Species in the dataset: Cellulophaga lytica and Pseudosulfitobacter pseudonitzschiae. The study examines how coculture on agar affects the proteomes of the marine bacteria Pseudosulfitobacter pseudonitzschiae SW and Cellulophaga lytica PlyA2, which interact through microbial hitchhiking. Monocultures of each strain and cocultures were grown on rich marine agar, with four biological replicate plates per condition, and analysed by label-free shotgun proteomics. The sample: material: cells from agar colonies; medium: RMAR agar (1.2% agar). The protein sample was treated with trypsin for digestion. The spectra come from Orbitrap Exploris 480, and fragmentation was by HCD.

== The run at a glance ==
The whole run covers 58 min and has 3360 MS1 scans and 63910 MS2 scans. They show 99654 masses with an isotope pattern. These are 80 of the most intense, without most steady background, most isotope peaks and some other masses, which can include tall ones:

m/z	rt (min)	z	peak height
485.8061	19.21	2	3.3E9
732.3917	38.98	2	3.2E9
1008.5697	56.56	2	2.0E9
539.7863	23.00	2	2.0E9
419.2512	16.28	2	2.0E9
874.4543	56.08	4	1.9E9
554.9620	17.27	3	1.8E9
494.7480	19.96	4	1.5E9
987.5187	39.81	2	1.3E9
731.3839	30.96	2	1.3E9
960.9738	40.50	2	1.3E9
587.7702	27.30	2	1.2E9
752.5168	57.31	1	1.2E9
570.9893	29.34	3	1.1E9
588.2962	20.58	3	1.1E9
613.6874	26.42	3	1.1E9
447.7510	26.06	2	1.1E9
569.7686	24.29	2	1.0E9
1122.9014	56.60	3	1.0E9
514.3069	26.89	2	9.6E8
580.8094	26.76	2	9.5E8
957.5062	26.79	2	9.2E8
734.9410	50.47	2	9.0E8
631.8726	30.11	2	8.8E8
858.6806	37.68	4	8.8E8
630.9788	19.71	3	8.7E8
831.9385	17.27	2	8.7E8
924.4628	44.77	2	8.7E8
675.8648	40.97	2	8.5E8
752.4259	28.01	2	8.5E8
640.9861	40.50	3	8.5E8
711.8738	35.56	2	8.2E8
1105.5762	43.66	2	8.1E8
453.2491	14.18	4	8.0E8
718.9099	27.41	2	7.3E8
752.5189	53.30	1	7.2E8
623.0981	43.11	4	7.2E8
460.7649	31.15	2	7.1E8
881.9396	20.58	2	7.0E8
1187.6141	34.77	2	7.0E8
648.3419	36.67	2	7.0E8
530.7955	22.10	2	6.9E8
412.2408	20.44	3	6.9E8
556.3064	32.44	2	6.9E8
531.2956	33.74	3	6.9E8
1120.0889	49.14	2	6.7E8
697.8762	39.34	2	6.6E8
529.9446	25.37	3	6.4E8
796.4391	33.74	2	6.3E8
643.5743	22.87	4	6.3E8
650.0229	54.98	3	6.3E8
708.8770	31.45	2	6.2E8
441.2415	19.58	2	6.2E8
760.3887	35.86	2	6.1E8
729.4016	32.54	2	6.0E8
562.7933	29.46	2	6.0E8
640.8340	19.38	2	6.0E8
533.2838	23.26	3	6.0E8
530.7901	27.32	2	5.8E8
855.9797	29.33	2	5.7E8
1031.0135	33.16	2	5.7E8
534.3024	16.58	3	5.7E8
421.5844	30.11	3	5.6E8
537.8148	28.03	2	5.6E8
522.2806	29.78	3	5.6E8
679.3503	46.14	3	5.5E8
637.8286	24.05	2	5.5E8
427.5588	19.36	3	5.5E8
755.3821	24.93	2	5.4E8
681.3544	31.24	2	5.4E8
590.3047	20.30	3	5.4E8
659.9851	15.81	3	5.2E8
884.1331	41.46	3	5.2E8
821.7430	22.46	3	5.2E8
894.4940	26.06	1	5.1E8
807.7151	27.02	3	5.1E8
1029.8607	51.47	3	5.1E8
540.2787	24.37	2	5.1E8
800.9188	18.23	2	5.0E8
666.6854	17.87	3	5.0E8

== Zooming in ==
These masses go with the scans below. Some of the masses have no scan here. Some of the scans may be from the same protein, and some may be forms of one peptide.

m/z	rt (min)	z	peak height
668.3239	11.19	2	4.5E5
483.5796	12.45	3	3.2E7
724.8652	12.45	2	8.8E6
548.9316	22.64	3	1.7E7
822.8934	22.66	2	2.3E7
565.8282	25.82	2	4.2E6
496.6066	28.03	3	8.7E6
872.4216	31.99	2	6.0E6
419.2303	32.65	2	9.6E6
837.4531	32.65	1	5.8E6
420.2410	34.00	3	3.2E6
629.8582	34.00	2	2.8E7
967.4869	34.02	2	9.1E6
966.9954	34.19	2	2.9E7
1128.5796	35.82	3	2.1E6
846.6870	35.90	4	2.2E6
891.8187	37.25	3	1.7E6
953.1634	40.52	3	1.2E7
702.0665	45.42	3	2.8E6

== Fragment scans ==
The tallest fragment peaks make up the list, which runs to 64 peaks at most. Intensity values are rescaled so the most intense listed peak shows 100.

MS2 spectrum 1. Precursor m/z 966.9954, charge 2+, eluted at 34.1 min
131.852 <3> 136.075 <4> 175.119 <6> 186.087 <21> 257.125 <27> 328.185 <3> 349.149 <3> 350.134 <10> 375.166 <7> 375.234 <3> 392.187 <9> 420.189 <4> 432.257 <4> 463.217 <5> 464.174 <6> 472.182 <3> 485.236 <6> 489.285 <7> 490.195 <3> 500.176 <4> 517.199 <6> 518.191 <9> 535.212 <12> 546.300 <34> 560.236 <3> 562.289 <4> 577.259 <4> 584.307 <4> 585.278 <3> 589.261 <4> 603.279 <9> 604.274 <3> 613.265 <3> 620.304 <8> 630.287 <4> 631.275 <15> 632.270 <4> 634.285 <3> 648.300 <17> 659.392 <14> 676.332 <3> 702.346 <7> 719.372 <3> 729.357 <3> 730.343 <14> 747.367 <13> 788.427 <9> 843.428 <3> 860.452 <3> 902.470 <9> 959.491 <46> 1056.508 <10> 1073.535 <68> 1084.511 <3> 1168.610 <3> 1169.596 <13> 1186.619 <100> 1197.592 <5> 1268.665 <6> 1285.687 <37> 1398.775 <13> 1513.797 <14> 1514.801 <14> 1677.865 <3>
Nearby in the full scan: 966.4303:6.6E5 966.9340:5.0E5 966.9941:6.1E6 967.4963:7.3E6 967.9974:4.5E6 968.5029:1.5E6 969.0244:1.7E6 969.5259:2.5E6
Sequence: ANAYDLVLNGNEIGGGSIR, 0.99
Protein: Aspartate--tRNA ligase (aspS, F0RAR2)
Annotation:
1186.619 y12
1073.535 y11
959.491 y10
1285.687 y13
546.300 y6
257.125 b3
186.087 b2
648.300 b6
631.275 b6-NH3
1514.801 y15 13C
730.343 b7-NH3
1513.797 y15
747.367 b7
1169.596 y12-NH3
1398.775 y14
535.212 b5
1056.508 y11-NH3
350.134 int(AYD)
902.470 y9
788.427 y8
518.191 b5-NH3
620.304 a6
1268.665 y13-NH3
175.119 y1
463.217 int(AYDL)
420.189 b4
432.257 y4
136.075 imm Y
630.287 b6-H2O
843.428 b8-NH3
860.452 b8
719.372 a7
328.185 int(DLV)
349.149 int(NAY)
1168.610 y12-H2O
375.234 y3
729.357 b7-H2O

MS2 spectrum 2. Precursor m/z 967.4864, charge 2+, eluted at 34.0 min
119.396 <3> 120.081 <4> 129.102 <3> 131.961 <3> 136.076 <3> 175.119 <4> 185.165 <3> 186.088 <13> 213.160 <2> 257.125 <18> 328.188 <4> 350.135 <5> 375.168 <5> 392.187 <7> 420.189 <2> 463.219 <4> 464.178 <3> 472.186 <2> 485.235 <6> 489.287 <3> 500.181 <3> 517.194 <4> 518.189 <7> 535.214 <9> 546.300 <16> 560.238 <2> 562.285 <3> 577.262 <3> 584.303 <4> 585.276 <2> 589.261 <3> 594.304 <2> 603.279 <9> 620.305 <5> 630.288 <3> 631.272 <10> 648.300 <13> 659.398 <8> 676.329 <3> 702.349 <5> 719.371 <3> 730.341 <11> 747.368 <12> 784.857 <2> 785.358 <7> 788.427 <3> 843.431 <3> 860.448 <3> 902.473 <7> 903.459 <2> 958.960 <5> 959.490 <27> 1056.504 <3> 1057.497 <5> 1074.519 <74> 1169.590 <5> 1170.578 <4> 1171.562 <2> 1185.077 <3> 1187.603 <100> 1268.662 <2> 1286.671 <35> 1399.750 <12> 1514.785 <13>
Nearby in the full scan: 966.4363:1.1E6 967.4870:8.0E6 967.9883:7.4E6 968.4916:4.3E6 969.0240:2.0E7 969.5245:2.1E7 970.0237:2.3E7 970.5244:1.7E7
Against scan 1, the neutral mass is about 0.98 Da heavier. Recurring here: scan 1's b6, b7, b8, y1, y6, y8, y9 and y10. Shifted by that mass: that scan's y11 to 1074.519, y12 to 1187.603, y13 to 1286.671, y14 to 1399.750, y15 to 1514.785.
Sequence: ANAYDLVLN(deam)GNEIGGGSIR, 0.99
Protein: Aspartate--tRNA ligase (aspS, F0RAR2)
Annotation:
1187.603 y12
1074.519 y11
1286.671 y13
959.490 y10
257.125 b3
546.300 y6
186.088 b2
648.300 b6
1514.785 y15
1399.750 y14
747.368 b7
730.341 b7-NH3
631.272 b6-NH3
535.214 b5
518.189 b5-NH3
902.473 y9
1057.497 y11-NH3
350.135 int(AYD)
1169.590 y12-H2O
620.305 a6
1170.578 y12-NH3
328.188 int(DLV)
175.119 y1
463.219 int(AYDL)
464.178 int(NAYD)
1056.504 y11-H2O
185.165 int(LV-CO)
843.431 b8-NH3
788.427 y8
136.076 imm Y
719.371 a7
630.288 b6-H2O
860.448 b8
594.304 y12++
1268.662 y13-H2O
420.189 b4
213.160 int(LV)

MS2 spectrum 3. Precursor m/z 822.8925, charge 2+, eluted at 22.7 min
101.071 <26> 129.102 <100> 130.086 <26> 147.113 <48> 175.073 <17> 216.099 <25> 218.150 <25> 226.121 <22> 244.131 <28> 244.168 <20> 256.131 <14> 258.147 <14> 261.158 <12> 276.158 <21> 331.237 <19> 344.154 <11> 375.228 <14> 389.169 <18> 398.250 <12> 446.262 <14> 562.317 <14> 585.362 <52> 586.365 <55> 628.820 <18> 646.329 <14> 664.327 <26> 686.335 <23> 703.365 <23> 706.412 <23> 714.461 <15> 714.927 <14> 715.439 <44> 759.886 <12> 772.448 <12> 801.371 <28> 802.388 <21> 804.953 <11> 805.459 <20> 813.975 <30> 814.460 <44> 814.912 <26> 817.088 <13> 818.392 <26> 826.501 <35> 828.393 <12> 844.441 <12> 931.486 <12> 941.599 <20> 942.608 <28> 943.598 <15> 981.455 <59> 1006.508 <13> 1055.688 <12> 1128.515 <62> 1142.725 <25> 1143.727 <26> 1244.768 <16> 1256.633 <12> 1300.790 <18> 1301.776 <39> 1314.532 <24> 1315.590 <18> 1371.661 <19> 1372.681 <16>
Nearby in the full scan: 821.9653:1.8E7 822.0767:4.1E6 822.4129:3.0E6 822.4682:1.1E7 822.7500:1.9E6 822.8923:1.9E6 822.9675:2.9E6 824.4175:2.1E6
Sequence: SSVDKFYDQEDLAK, 0.99
Protein: Aspartate--tRNA ligase (aspS, F0RAR2)
Annotation:
129.102 y1-H2O
1128.515 y9
981.455 y8
147.113 y1
801.371 y7-NH3
664.327 b6
818.392 y7
130.086 y1-NH3
101.071 imm Q
218.150 y2
1314.532 b11
703.365 y6
686.335 y11++
331.237 y3
1371.661 y11
628.820 y10++
389.169 b4
175.073 b2
446.262 y4
256.131 b3-H2O
646.329 b6-H2O
1256.633 y10

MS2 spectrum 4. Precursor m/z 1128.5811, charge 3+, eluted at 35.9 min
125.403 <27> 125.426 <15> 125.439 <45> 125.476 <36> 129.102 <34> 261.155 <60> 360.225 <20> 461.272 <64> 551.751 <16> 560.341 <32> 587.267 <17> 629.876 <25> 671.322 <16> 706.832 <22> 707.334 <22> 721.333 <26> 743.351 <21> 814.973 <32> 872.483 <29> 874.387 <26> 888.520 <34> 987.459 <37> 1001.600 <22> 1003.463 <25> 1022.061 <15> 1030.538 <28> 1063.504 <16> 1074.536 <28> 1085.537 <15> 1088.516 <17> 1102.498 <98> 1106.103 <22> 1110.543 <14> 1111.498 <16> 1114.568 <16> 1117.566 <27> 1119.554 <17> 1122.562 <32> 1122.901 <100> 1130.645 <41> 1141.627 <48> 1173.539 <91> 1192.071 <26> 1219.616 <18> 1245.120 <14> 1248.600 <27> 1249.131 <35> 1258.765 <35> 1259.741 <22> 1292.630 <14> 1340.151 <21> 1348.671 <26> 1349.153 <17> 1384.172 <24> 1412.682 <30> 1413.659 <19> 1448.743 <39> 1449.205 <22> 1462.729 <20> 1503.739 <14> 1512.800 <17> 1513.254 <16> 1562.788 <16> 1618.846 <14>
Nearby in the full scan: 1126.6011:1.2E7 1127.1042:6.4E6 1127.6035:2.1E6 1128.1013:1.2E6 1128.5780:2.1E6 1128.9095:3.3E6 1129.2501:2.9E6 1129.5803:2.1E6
Sequence: NNSGRDVMIDAPAAIDDEQLKELSLQVTVNK, 0.99
Protein: Aspartate--tRNA ligase (aspS, F0RAR2)
Annotation:
1122.901 precursor-NH3+++
1102.498 b10
1173.539 b11
461.272 y4
261.155 y2
1141.627 y21++
1130.645 y10
987.459 b9
1258.765 y11
129.102 y1-H2O
888.520 y8
560.341 y5
1122.562 precursor-H2O+++
814.973 y14++
1412.682 b14
872.483 y15++
1248.600 b23++
1348.671 b25++
1192.071 b22++
874.387 b8
629.876 y11++
707.334 b14++ 13C
706.832 b14++
1001.600 y9
1106.103 y20++
743.351 b7
1340.151 b25-NH3++
360.225 y3
587.267 b11++
671.322 b13++
1063.504 b20++
551.751 b10++
1022.061 y18++
1503.739 b28-H2O++

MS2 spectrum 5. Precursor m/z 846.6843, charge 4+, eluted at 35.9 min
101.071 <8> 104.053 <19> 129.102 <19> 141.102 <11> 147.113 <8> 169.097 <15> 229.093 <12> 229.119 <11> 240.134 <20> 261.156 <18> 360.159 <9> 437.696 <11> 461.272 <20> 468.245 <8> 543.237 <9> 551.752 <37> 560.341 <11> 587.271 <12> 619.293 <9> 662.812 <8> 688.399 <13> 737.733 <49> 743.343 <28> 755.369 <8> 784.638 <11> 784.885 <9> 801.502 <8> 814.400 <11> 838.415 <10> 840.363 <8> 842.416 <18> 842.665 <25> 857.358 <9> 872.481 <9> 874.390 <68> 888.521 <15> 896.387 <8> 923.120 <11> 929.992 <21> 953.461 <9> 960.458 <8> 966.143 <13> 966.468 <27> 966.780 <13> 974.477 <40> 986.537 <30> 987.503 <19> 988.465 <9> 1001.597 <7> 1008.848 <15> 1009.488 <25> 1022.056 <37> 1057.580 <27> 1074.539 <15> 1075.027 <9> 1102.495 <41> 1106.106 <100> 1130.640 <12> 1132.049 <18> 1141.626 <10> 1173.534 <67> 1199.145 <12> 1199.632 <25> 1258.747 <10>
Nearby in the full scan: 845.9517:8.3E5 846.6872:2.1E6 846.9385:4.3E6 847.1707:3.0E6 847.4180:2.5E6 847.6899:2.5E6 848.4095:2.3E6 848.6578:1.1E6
Same neutral mass as scan 4, in a different charge state and at about the same time. Shared peaks include that scan's y8, y9, y10, y11, y15++, y18++, y20++ and y21++.
Sequence: NNSGRDVMIDAPAAIDDEQLKELSLQVTVNK, 0.99
Protein: Aspartate--tRNA ligase (aspS, F0RAR2)
Annotation:
1106.106 y20++
874.390 b8
1173.534 b11
737.733 y20+++
1102.495 b10
1022.056 y18++
551.752 b10++
986.537 y17++
743.343 b7
1057.580 y19++
929.992 y16++
461.272 y4
240.134 int(APA)
104.053 imm M
129.102 y1-H2O
261.156 y2
169.097 int(AP)
1008.848 b28+++
888.521 y8
688.399 y6
1130.640 y10
1199.145 y22++
587.271 b11++
229.093 b2
229.119 int(ID)
437.696 b8++
141.102 int(AP-CO)
560.341 y5
1141.626 y21++
1258.747 y11
857.358 b8-NH3
872.481 y15++
543.237 b10-NH3++
360.159 int(MID)
147.113 y1
101.071 imm Q
468.245 int(PAAID)
1001.597 y9

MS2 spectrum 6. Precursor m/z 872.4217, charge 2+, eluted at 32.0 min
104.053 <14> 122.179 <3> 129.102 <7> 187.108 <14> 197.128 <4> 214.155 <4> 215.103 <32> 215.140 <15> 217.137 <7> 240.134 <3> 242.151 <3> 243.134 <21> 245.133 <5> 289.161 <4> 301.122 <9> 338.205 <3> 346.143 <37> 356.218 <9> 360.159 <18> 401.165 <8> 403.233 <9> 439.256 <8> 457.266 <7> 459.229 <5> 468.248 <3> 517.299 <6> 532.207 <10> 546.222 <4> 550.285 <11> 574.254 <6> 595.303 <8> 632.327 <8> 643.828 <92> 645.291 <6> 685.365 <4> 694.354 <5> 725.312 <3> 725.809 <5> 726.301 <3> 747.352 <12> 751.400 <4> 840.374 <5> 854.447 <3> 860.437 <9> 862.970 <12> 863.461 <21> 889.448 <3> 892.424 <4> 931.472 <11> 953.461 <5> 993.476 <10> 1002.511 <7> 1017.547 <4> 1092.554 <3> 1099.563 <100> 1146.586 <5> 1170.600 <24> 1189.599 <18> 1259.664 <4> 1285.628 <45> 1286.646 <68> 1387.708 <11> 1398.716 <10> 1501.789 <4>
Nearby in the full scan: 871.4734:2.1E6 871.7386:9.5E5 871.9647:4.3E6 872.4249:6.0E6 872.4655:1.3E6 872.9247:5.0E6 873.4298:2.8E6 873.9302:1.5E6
Sequence: DVMIDAPAAIDDEQLK, 0.90
Protein: Aspartate--tRNA ligase (aspS, F0RAR2)
Annotation:
1099.563 y10
1285.628 y12
346.143 b3
215.103 b2
1170.600 y11
360.159 int(MID)
187.108 a2
104.053 imm M
747.352 y6
931.472 y8
550.285 y10++
1398.716 y13
860.437 y7
632.327 y5
217.137 int(MI-CO)
1002.511 y9
129.102 y1-H2O
517.299 y4
645.291 b6
574.254 b5
459.229 b4
245.133 int(MI)
214.155 int(QL-CO)
468.248 int(PAAID)
242.151 int(QL)
240.134 int(APA)

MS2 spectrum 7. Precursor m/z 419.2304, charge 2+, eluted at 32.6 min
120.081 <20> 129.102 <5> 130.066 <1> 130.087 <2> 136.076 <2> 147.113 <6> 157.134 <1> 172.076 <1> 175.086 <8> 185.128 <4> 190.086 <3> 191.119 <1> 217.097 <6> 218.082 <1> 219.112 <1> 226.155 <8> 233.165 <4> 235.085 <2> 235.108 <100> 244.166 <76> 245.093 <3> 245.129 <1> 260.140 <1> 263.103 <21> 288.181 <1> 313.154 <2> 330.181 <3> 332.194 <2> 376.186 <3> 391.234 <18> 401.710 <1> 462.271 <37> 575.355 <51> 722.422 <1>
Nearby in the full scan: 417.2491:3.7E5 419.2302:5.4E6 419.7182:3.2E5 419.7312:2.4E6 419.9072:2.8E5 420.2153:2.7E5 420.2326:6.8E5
Sequence: DFIAFPK, 0.99
Protein: Aspartate--tRNA ligase (aspS, F0RAR2)
Annotation:
235.108 a2
244.166 y2
575.355 y5
462.271 y4
263.103 b2
120.081 imm F
391.234 y3
226.155 y2-H2O
147.113 y1
129.102 y1-H2O
185.128 int(IA)
245.093 b2-H2O
376.186 b3
332.194 int(FIA)
130.087 y1-NH3
191.119 int(AF-CO)
288.181 y5++
157.134 int(IA-CO)
722.422 y6
245.129 int(FP)
219.112 int(AF)

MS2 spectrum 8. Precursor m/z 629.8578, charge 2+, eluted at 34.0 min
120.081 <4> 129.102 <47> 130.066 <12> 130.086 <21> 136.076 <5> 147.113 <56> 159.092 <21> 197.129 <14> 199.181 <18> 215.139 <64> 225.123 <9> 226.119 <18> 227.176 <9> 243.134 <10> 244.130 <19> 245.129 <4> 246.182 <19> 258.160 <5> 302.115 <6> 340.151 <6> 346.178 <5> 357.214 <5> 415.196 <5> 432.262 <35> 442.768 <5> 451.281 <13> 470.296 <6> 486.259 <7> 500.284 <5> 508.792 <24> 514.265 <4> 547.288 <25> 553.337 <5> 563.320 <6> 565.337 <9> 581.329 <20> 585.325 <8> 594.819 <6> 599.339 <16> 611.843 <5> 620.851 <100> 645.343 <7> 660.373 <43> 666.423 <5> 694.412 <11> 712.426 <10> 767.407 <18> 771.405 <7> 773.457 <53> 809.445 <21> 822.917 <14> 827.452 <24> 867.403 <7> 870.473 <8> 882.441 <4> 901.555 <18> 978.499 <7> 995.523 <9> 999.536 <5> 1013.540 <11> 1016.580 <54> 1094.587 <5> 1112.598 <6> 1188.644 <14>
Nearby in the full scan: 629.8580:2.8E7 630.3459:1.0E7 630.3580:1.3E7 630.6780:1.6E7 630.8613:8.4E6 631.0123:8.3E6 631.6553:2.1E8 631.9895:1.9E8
Sequence: EIDKLIDWVK, 0.99
Protein: Aspartate--tRNA ligase (aspS, F0RAR2)
Annotation:
620.851 precursor-H2O++
215.139 a2
147.113 y1
1016.580 y8
773.457 y6
129.102 y1-H2O
660.373 y5
432.262 y3
547.288 y4
827.452 b7
508.792 y8++
130.086 y1-NH3
159.092 imm W
809.445 b7-H2O
581.329 b5-H2O
244.130 int(DK)
246.182 y2
199.181 int(LI-CO)
901.555 y7
599.339 b5
451.281 y7++
1013.540 b8
694.412 b6-H2O
712.426 b6
243.134 b2
995.523 b8-H2O
225.123 b2-H2O
227.176 int(LI)
565.337 y9++
486.259 b4
302.115 int(DW)
340.151 b3-H2O
1112.598 b9
470.296 int(IDKL)
1094.587 b9-H2O
500.284 y8-NH3++
415.196 int(IDW)
442.768 y7-NH3++
357.214 int(IDK)
514.265 int(IDWV)

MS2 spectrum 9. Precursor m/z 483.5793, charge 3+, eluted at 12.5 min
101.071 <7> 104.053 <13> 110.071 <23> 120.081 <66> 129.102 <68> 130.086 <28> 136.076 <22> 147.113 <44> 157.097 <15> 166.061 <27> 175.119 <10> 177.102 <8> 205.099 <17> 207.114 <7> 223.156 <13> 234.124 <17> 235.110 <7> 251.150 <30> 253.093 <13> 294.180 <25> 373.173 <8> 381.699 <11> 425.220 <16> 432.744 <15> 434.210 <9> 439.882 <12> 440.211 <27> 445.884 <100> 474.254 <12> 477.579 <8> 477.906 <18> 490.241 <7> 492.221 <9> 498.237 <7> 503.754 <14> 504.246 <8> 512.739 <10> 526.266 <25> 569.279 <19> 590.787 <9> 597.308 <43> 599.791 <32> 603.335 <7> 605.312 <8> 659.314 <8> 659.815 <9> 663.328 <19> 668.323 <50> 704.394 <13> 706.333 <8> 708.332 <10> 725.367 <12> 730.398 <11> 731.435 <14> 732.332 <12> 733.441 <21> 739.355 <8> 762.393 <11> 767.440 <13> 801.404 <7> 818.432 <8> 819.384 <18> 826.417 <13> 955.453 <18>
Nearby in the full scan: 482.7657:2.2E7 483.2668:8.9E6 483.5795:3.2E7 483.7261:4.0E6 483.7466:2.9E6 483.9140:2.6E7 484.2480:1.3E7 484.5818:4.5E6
Sequence: IHDKETQATMFK, 0.99
Protein: Aspartate--tRNA ligase (aspS, F0RAR2)
Annotation:
445.884 y11+++
129.102 y1-H2O
120.081 imm F
668.323 y11++
147.113 y1
597.308 y5
599.791 y10++
251.150 b2
130.086 y1-NH3
526.266 y4
294.180 y2
110.071 imm H
569.279 b10-H2O++
477.906 precursor-NH3+++
955.453 y8
425.220 y3
503.754 b9-H2O++
826.417 y7
253.093 int(HD)
104.053 imm M
223.156 a2
725.367 y6
708.332 y6-NH3
590.787 y10-H2O++
659.815 y11-NH3++
605.312 b5-H2O
373.173 int(DKE)
477.579 precursor-H2O+++
659.314 y11-H2O++
504.246 b9-NH3++
101.071 imm Q

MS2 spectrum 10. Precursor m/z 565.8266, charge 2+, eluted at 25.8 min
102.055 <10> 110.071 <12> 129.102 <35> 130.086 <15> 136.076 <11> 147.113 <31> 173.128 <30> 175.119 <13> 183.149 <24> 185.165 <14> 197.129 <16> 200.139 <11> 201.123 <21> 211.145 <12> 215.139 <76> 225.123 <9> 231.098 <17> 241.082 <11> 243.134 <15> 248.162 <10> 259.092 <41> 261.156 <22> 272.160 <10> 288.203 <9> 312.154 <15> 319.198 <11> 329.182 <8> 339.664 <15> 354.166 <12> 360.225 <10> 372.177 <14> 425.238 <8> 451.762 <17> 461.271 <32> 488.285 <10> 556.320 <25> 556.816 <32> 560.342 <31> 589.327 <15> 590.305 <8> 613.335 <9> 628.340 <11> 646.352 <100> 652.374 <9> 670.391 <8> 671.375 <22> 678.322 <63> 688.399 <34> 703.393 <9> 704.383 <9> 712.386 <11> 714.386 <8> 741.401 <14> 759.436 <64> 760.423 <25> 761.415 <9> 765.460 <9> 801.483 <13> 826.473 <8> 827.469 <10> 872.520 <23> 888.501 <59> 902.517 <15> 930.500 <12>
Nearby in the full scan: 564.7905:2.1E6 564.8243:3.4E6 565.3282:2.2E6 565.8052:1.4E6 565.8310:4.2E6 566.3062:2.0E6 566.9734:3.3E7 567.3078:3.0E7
Relative to scan 5, this peptide measures about 2253.07 Da lighter. Shared peaks include scan 5's y1, y2, y4, y5 and y6.
Sequence: ELSLQVTVNK, 0.99
Protein: Aspartate--tRNA ligase (aspS, F0RAR2)
Annotation:
215.139 a2
129.102 y1-H2O
688.399 y6
461.271 y4
556.816 precursor-H2O++
560.342 y5
147.113 y1
261.156 y2
671.375 y6-NH3
243.134 b2
130.086 y1-NH3
312.154 b3-H2O
801.483 y7
272.160 y5-NH3++
360.225 y3
102.055 a1
225.123 b2-H2O
329.182 int(SLQ)
425.238 b4-H2O
670.391 y6-H2O

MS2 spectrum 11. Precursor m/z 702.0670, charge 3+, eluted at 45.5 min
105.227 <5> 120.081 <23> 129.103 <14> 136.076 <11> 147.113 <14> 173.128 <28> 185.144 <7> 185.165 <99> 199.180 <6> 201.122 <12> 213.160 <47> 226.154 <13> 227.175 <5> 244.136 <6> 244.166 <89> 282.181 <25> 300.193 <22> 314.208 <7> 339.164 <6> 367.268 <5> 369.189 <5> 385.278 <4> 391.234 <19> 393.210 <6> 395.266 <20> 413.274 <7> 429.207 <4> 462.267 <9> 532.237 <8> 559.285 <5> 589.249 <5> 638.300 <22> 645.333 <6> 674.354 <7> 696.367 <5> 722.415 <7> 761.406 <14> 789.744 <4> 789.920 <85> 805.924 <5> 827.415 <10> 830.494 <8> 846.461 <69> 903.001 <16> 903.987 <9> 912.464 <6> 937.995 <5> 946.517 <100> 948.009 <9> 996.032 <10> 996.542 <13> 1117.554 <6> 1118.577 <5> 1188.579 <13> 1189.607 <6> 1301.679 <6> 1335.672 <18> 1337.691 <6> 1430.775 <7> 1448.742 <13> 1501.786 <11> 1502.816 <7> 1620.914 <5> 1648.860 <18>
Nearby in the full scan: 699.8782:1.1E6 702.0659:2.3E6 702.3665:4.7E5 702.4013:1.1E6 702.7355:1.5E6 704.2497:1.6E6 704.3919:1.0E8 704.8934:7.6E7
Against scan 7, the neutral mass is about 1266.73 Da heavier. The peaks in common include scan 7's y1, y2, y3, y4 and y6.
Sequence: LVSILGGQETIRDFIAFPK, 0.99
Protein: Aspartate--tRNA ligase (aspS, F0RAR2)
Annotation:
946.517 y17++
185.165 a2
244.166 y2
789.920 y14++
846.461 y15++
213.160 b2
173.128 int(SI-CO)
282.181 b3-H2O
120.081 imm F
300.193 b3
395.266 b4-H2O
391.234 y3
903.001 y16++
129.103 y1-H2O
147.113 y1
761.406 y13++
226.154 y2-H2O
201.122 int(SI)
462.267 y4
722.415 y6
413.274 b4
314.208 int(SIL)
199.180 int(IL-CO)
227.175 int(IL)
937.995 y17-NH3++
385.278 a4

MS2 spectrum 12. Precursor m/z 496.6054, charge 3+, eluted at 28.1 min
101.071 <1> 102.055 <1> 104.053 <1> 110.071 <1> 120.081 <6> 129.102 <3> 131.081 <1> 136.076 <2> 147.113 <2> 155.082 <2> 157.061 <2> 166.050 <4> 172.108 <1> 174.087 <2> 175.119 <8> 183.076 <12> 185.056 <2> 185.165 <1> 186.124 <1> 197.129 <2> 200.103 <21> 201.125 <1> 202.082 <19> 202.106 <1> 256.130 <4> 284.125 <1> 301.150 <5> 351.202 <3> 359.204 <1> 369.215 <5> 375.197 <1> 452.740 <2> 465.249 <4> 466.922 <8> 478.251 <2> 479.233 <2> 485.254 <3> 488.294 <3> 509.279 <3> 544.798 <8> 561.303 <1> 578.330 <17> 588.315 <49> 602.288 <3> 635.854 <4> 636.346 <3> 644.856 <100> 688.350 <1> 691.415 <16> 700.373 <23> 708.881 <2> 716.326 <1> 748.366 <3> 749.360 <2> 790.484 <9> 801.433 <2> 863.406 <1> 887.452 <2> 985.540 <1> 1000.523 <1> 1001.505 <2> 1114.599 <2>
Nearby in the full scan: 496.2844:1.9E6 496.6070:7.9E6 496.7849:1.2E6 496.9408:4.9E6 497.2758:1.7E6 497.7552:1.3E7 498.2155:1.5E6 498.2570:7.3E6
Sequence: AQLSALRMELAER, 0.99
Protein: Aspartate--tRNA ligase (aspS, F0RAR2)
Annotation:
644.856 y11++
588.315 y10++
700.373 y12-NH3++
200.103 b2
183.076 b2-NH3
544.798 y9++
175.119 y1
635.854 y11-H2O++
509.279 y8++
748.366 y6
636.346 y11-NH3++
708.881 y12++
452.740 y7++
172.108 a2
101.071 imm Q
104.053 imm M
375.197 y3
1000.523 b9
102.055 imm E
201.125 int(LS)

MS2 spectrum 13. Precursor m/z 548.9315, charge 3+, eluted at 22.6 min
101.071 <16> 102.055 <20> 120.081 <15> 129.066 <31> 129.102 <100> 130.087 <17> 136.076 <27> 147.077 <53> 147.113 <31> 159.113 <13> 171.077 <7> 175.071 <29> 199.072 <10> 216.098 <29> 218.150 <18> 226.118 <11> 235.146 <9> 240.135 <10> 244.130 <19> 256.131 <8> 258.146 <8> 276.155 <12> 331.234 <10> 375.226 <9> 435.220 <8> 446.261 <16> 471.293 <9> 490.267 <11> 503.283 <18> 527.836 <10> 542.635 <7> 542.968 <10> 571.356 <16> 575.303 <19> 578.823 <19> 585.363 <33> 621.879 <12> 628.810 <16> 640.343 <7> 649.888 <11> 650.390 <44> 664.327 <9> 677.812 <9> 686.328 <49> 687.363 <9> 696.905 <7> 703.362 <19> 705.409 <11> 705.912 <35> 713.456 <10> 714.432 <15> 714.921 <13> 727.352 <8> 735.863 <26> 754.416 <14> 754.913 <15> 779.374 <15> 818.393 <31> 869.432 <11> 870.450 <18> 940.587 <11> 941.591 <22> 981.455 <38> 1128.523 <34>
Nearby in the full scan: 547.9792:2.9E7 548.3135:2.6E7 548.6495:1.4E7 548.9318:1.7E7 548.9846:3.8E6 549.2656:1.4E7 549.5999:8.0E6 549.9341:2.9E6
Same neutral mass as scan 3, at another charge and at about the same time. Shared peaks include scan 3's y3, y4, y6, y7, y8, y9, y10++ and y11++.
Sequence: SSVDKFYDQEDLAK, 0.99
Protein: Aspartate--tRNA ligase (aspS, F0RAR2)
Annotation:
129.102 y1-H2O
147.077 a2
686.328 y11++
981.455 y8
1128.523 y9
818.393 y7
147.113 y1
175.071 b2
136.076 imm Y
735.863 y12++
102.055 imm E
244.130 int(DK)
575.303 y5
703.362 y6
218.150 y2
130.087 y1-NH3
628.810 y10++
101.071 imm Q
446.261 y4
779.374 y13++
120.081 imm F
490.267 int(VDKF)
331.234 y3
677.812 y11-NH3++
664.327 b6
727.352 y12-NH3++
256.131 b3-H2O
Probably mixed in: TNQGTSINLKPIVEK (3+, m/z 547.98): b2 216.098, y2 276.155, y3 375.226, y5 585.363, y6 713.456, y8 940.587

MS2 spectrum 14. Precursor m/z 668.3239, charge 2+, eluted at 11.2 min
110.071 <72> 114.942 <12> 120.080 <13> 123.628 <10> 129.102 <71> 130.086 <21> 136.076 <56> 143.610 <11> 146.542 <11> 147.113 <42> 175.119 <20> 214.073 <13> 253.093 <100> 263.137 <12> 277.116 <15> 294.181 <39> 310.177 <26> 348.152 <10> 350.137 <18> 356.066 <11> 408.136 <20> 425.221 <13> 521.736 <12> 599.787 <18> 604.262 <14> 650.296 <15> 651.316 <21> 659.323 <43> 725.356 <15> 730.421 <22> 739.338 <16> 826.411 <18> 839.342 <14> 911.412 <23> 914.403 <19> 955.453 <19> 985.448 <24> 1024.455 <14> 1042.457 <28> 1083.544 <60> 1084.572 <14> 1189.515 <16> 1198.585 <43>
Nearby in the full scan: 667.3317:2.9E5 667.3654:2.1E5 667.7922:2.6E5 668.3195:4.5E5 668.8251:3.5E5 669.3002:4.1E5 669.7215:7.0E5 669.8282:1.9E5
Against scan 9, this peptide measures about 113.08 Da lighter. The peaks in common include that scan's y1, y2, y3, y6, y7, y8 and y10++.
Sequence: HDKETQATMFK, 0.99
Protein: Aspartate--tRNA ligase (aspS, F0RAR2)
Annotation:
253.093 b2
110.071 imm H
129.102 y1-H2O
1083.544 y9
1198.585 y10
659.323 precursor-H2O++
147.113 y1
294.181 y2
1042.457 b9
911.412 b8
130.086 y1-NH3
955.453 y8
826.411 y7
599.787 y10++
1189.515 b10
739.338 b6
725.356 y6
1024.455 b9-H2O
425.221 y3
120.080 imm F
521.736 b9++

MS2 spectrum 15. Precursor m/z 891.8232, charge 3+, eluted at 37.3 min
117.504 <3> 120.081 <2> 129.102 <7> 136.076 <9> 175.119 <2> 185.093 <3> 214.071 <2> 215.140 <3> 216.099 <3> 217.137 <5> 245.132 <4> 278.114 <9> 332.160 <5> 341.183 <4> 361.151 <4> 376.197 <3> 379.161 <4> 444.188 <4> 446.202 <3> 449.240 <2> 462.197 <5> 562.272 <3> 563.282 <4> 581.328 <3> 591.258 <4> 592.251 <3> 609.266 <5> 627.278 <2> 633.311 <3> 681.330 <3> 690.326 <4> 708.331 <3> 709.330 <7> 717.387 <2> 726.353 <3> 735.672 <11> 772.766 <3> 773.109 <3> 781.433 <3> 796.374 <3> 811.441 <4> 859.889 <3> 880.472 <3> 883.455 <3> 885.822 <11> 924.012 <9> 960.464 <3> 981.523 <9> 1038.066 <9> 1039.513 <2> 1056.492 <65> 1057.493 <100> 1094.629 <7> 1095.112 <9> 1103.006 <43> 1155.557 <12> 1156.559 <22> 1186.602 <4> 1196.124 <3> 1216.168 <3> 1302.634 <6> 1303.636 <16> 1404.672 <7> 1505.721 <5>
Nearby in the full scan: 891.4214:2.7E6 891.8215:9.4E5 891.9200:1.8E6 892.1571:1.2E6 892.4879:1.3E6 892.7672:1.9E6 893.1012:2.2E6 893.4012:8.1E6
Sequence: EIDKLIDWVKRPQVGALGMVYSR, 0.90
Protein: Aspartate--tRNA ligase (aspS, F0RAR2)
Annotation:
885.822 precursor-H2O+++
136.076 imm Y
981.523 y17++
1038.066 y18++
924.012 y16++
215.140 a2
581.328 b5-H2O
1216.168 y21++
781.433 y14++
717.387 y13++
175.119 y1
Probably mixed in: YNTTFVPYYAWSNR (2+, m/z 891.42): b2 278.114, y3 376.197, b3 379.161, y4 562.272, b5 627.278, y5 633.311, y6 796.374, y8 1056.492, y9 1155.557, y10 1302.634

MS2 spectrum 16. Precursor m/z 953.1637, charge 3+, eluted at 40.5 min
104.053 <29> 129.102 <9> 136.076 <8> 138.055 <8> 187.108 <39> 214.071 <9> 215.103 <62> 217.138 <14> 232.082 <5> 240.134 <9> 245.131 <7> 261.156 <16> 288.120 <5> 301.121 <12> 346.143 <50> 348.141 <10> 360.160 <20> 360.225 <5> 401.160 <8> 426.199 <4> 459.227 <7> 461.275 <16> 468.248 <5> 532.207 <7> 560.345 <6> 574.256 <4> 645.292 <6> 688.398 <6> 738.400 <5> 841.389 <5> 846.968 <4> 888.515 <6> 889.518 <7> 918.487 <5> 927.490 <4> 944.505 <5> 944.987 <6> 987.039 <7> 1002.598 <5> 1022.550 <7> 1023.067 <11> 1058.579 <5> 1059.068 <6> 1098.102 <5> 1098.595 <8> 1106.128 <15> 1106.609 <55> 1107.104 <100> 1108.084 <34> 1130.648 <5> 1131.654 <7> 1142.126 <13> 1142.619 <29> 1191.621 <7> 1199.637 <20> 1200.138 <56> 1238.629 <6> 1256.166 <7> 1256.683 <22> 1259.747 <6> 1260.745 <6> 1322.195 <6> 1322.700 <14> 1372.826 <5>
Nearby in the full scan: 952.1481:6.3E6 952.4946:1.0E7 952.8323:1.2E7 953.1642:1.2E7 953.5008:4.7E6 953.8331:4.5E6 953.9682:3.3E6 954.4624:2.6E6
Sequence: DVMIDAPAAIDDEQ(deam)LKELSLQVTVNK isolated at M+1, 0.90
Protein: Aspartate--tRNA ligase (aspS, F0RAR2)
Annotation:
1107.104 y20++ 13C
215.103 b2
1200.138 y22++ 13C
1106.609 y20++
346.143 b3
187.108 a2
1142.619 y21++ 13C
104.053 imm M
360.160 int(MID)
1199.637 y22++
261.156 y2
461.275 y4
217.138 int(MI-CO)
1142.126 y21++
129.102 y1-H2O
240.134 int(APA)
889.518 y8 13C
1131.654 y10 13C
459.227 b4
1022.550 y18++
245.131 int(MI)
987.039 y17++
1256.166 y23++
560.345 y5
688.398 y6
888.515 y8
645.292 b6
468.248 int(PAAID)
360.225 y3
1130.648 y10
574.256 b5

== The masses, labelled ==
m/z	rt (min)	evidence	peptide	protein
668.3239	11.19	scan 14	HDKETQATMFK	aspS
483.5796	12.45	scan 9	IHDKETQATMFK	aspS
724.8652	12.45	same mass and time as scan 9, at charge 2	IHDKETQATMFK	aspS
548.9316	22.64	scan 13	SSVDKFYDQEDLAK	aspS
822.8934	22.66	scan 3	SSVDKFYDQEDLAK	aspS
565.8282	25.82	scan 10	ELSLQVTVNK	aspS
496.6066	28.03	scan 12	AQLSALRMELAER	aspS
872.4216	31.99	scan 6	DVMIDAPAAIDDEQLK	aspS
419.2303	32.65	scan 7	DFIAFPK	aspS
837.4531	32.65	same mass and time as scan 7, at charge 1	DFIAFPK	aspS
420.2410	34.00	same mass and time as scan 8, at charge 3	EIDKLIDWVK	aspS
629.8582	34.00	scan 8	EIDKLIDWVK	aspS
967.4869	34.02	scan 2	ANAYDLVLN(deam)GNEIGGGSIR	aspS
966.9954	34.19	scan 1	ANAYDLVLNGNEIGGGSIR	aspS
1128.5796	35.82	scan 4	NNSGRDVMIDAPAAIDDEQLKELSLQVTVNK	aspS
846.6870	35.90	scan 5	NNSGRDVMIDAPAAIDDEQLKELSLQVTVNK	aspS
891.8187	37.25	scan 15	EIDKLIDWVKRPQVGALGMVYSR	aspS
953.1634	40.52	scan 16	DVMIDAPAAIDDEQ(deam)LKELSLQVTVNK isolated at M+1	aspS
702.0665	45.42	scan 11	LVSILGGQETIRDFIAFPK	aspS

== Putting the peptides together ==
- Scans 1, 2, 3, 4, 5, 6, 7, 8, 9, 10, 11, 12, 13, 14, 15 and 16: 13 peptides of Aspartate--tRNA ligase (aspS, F0RAR2). These scans cover residues 331-353, 362-375, 400-412, 468-498 and 535-584 of its 584 residues.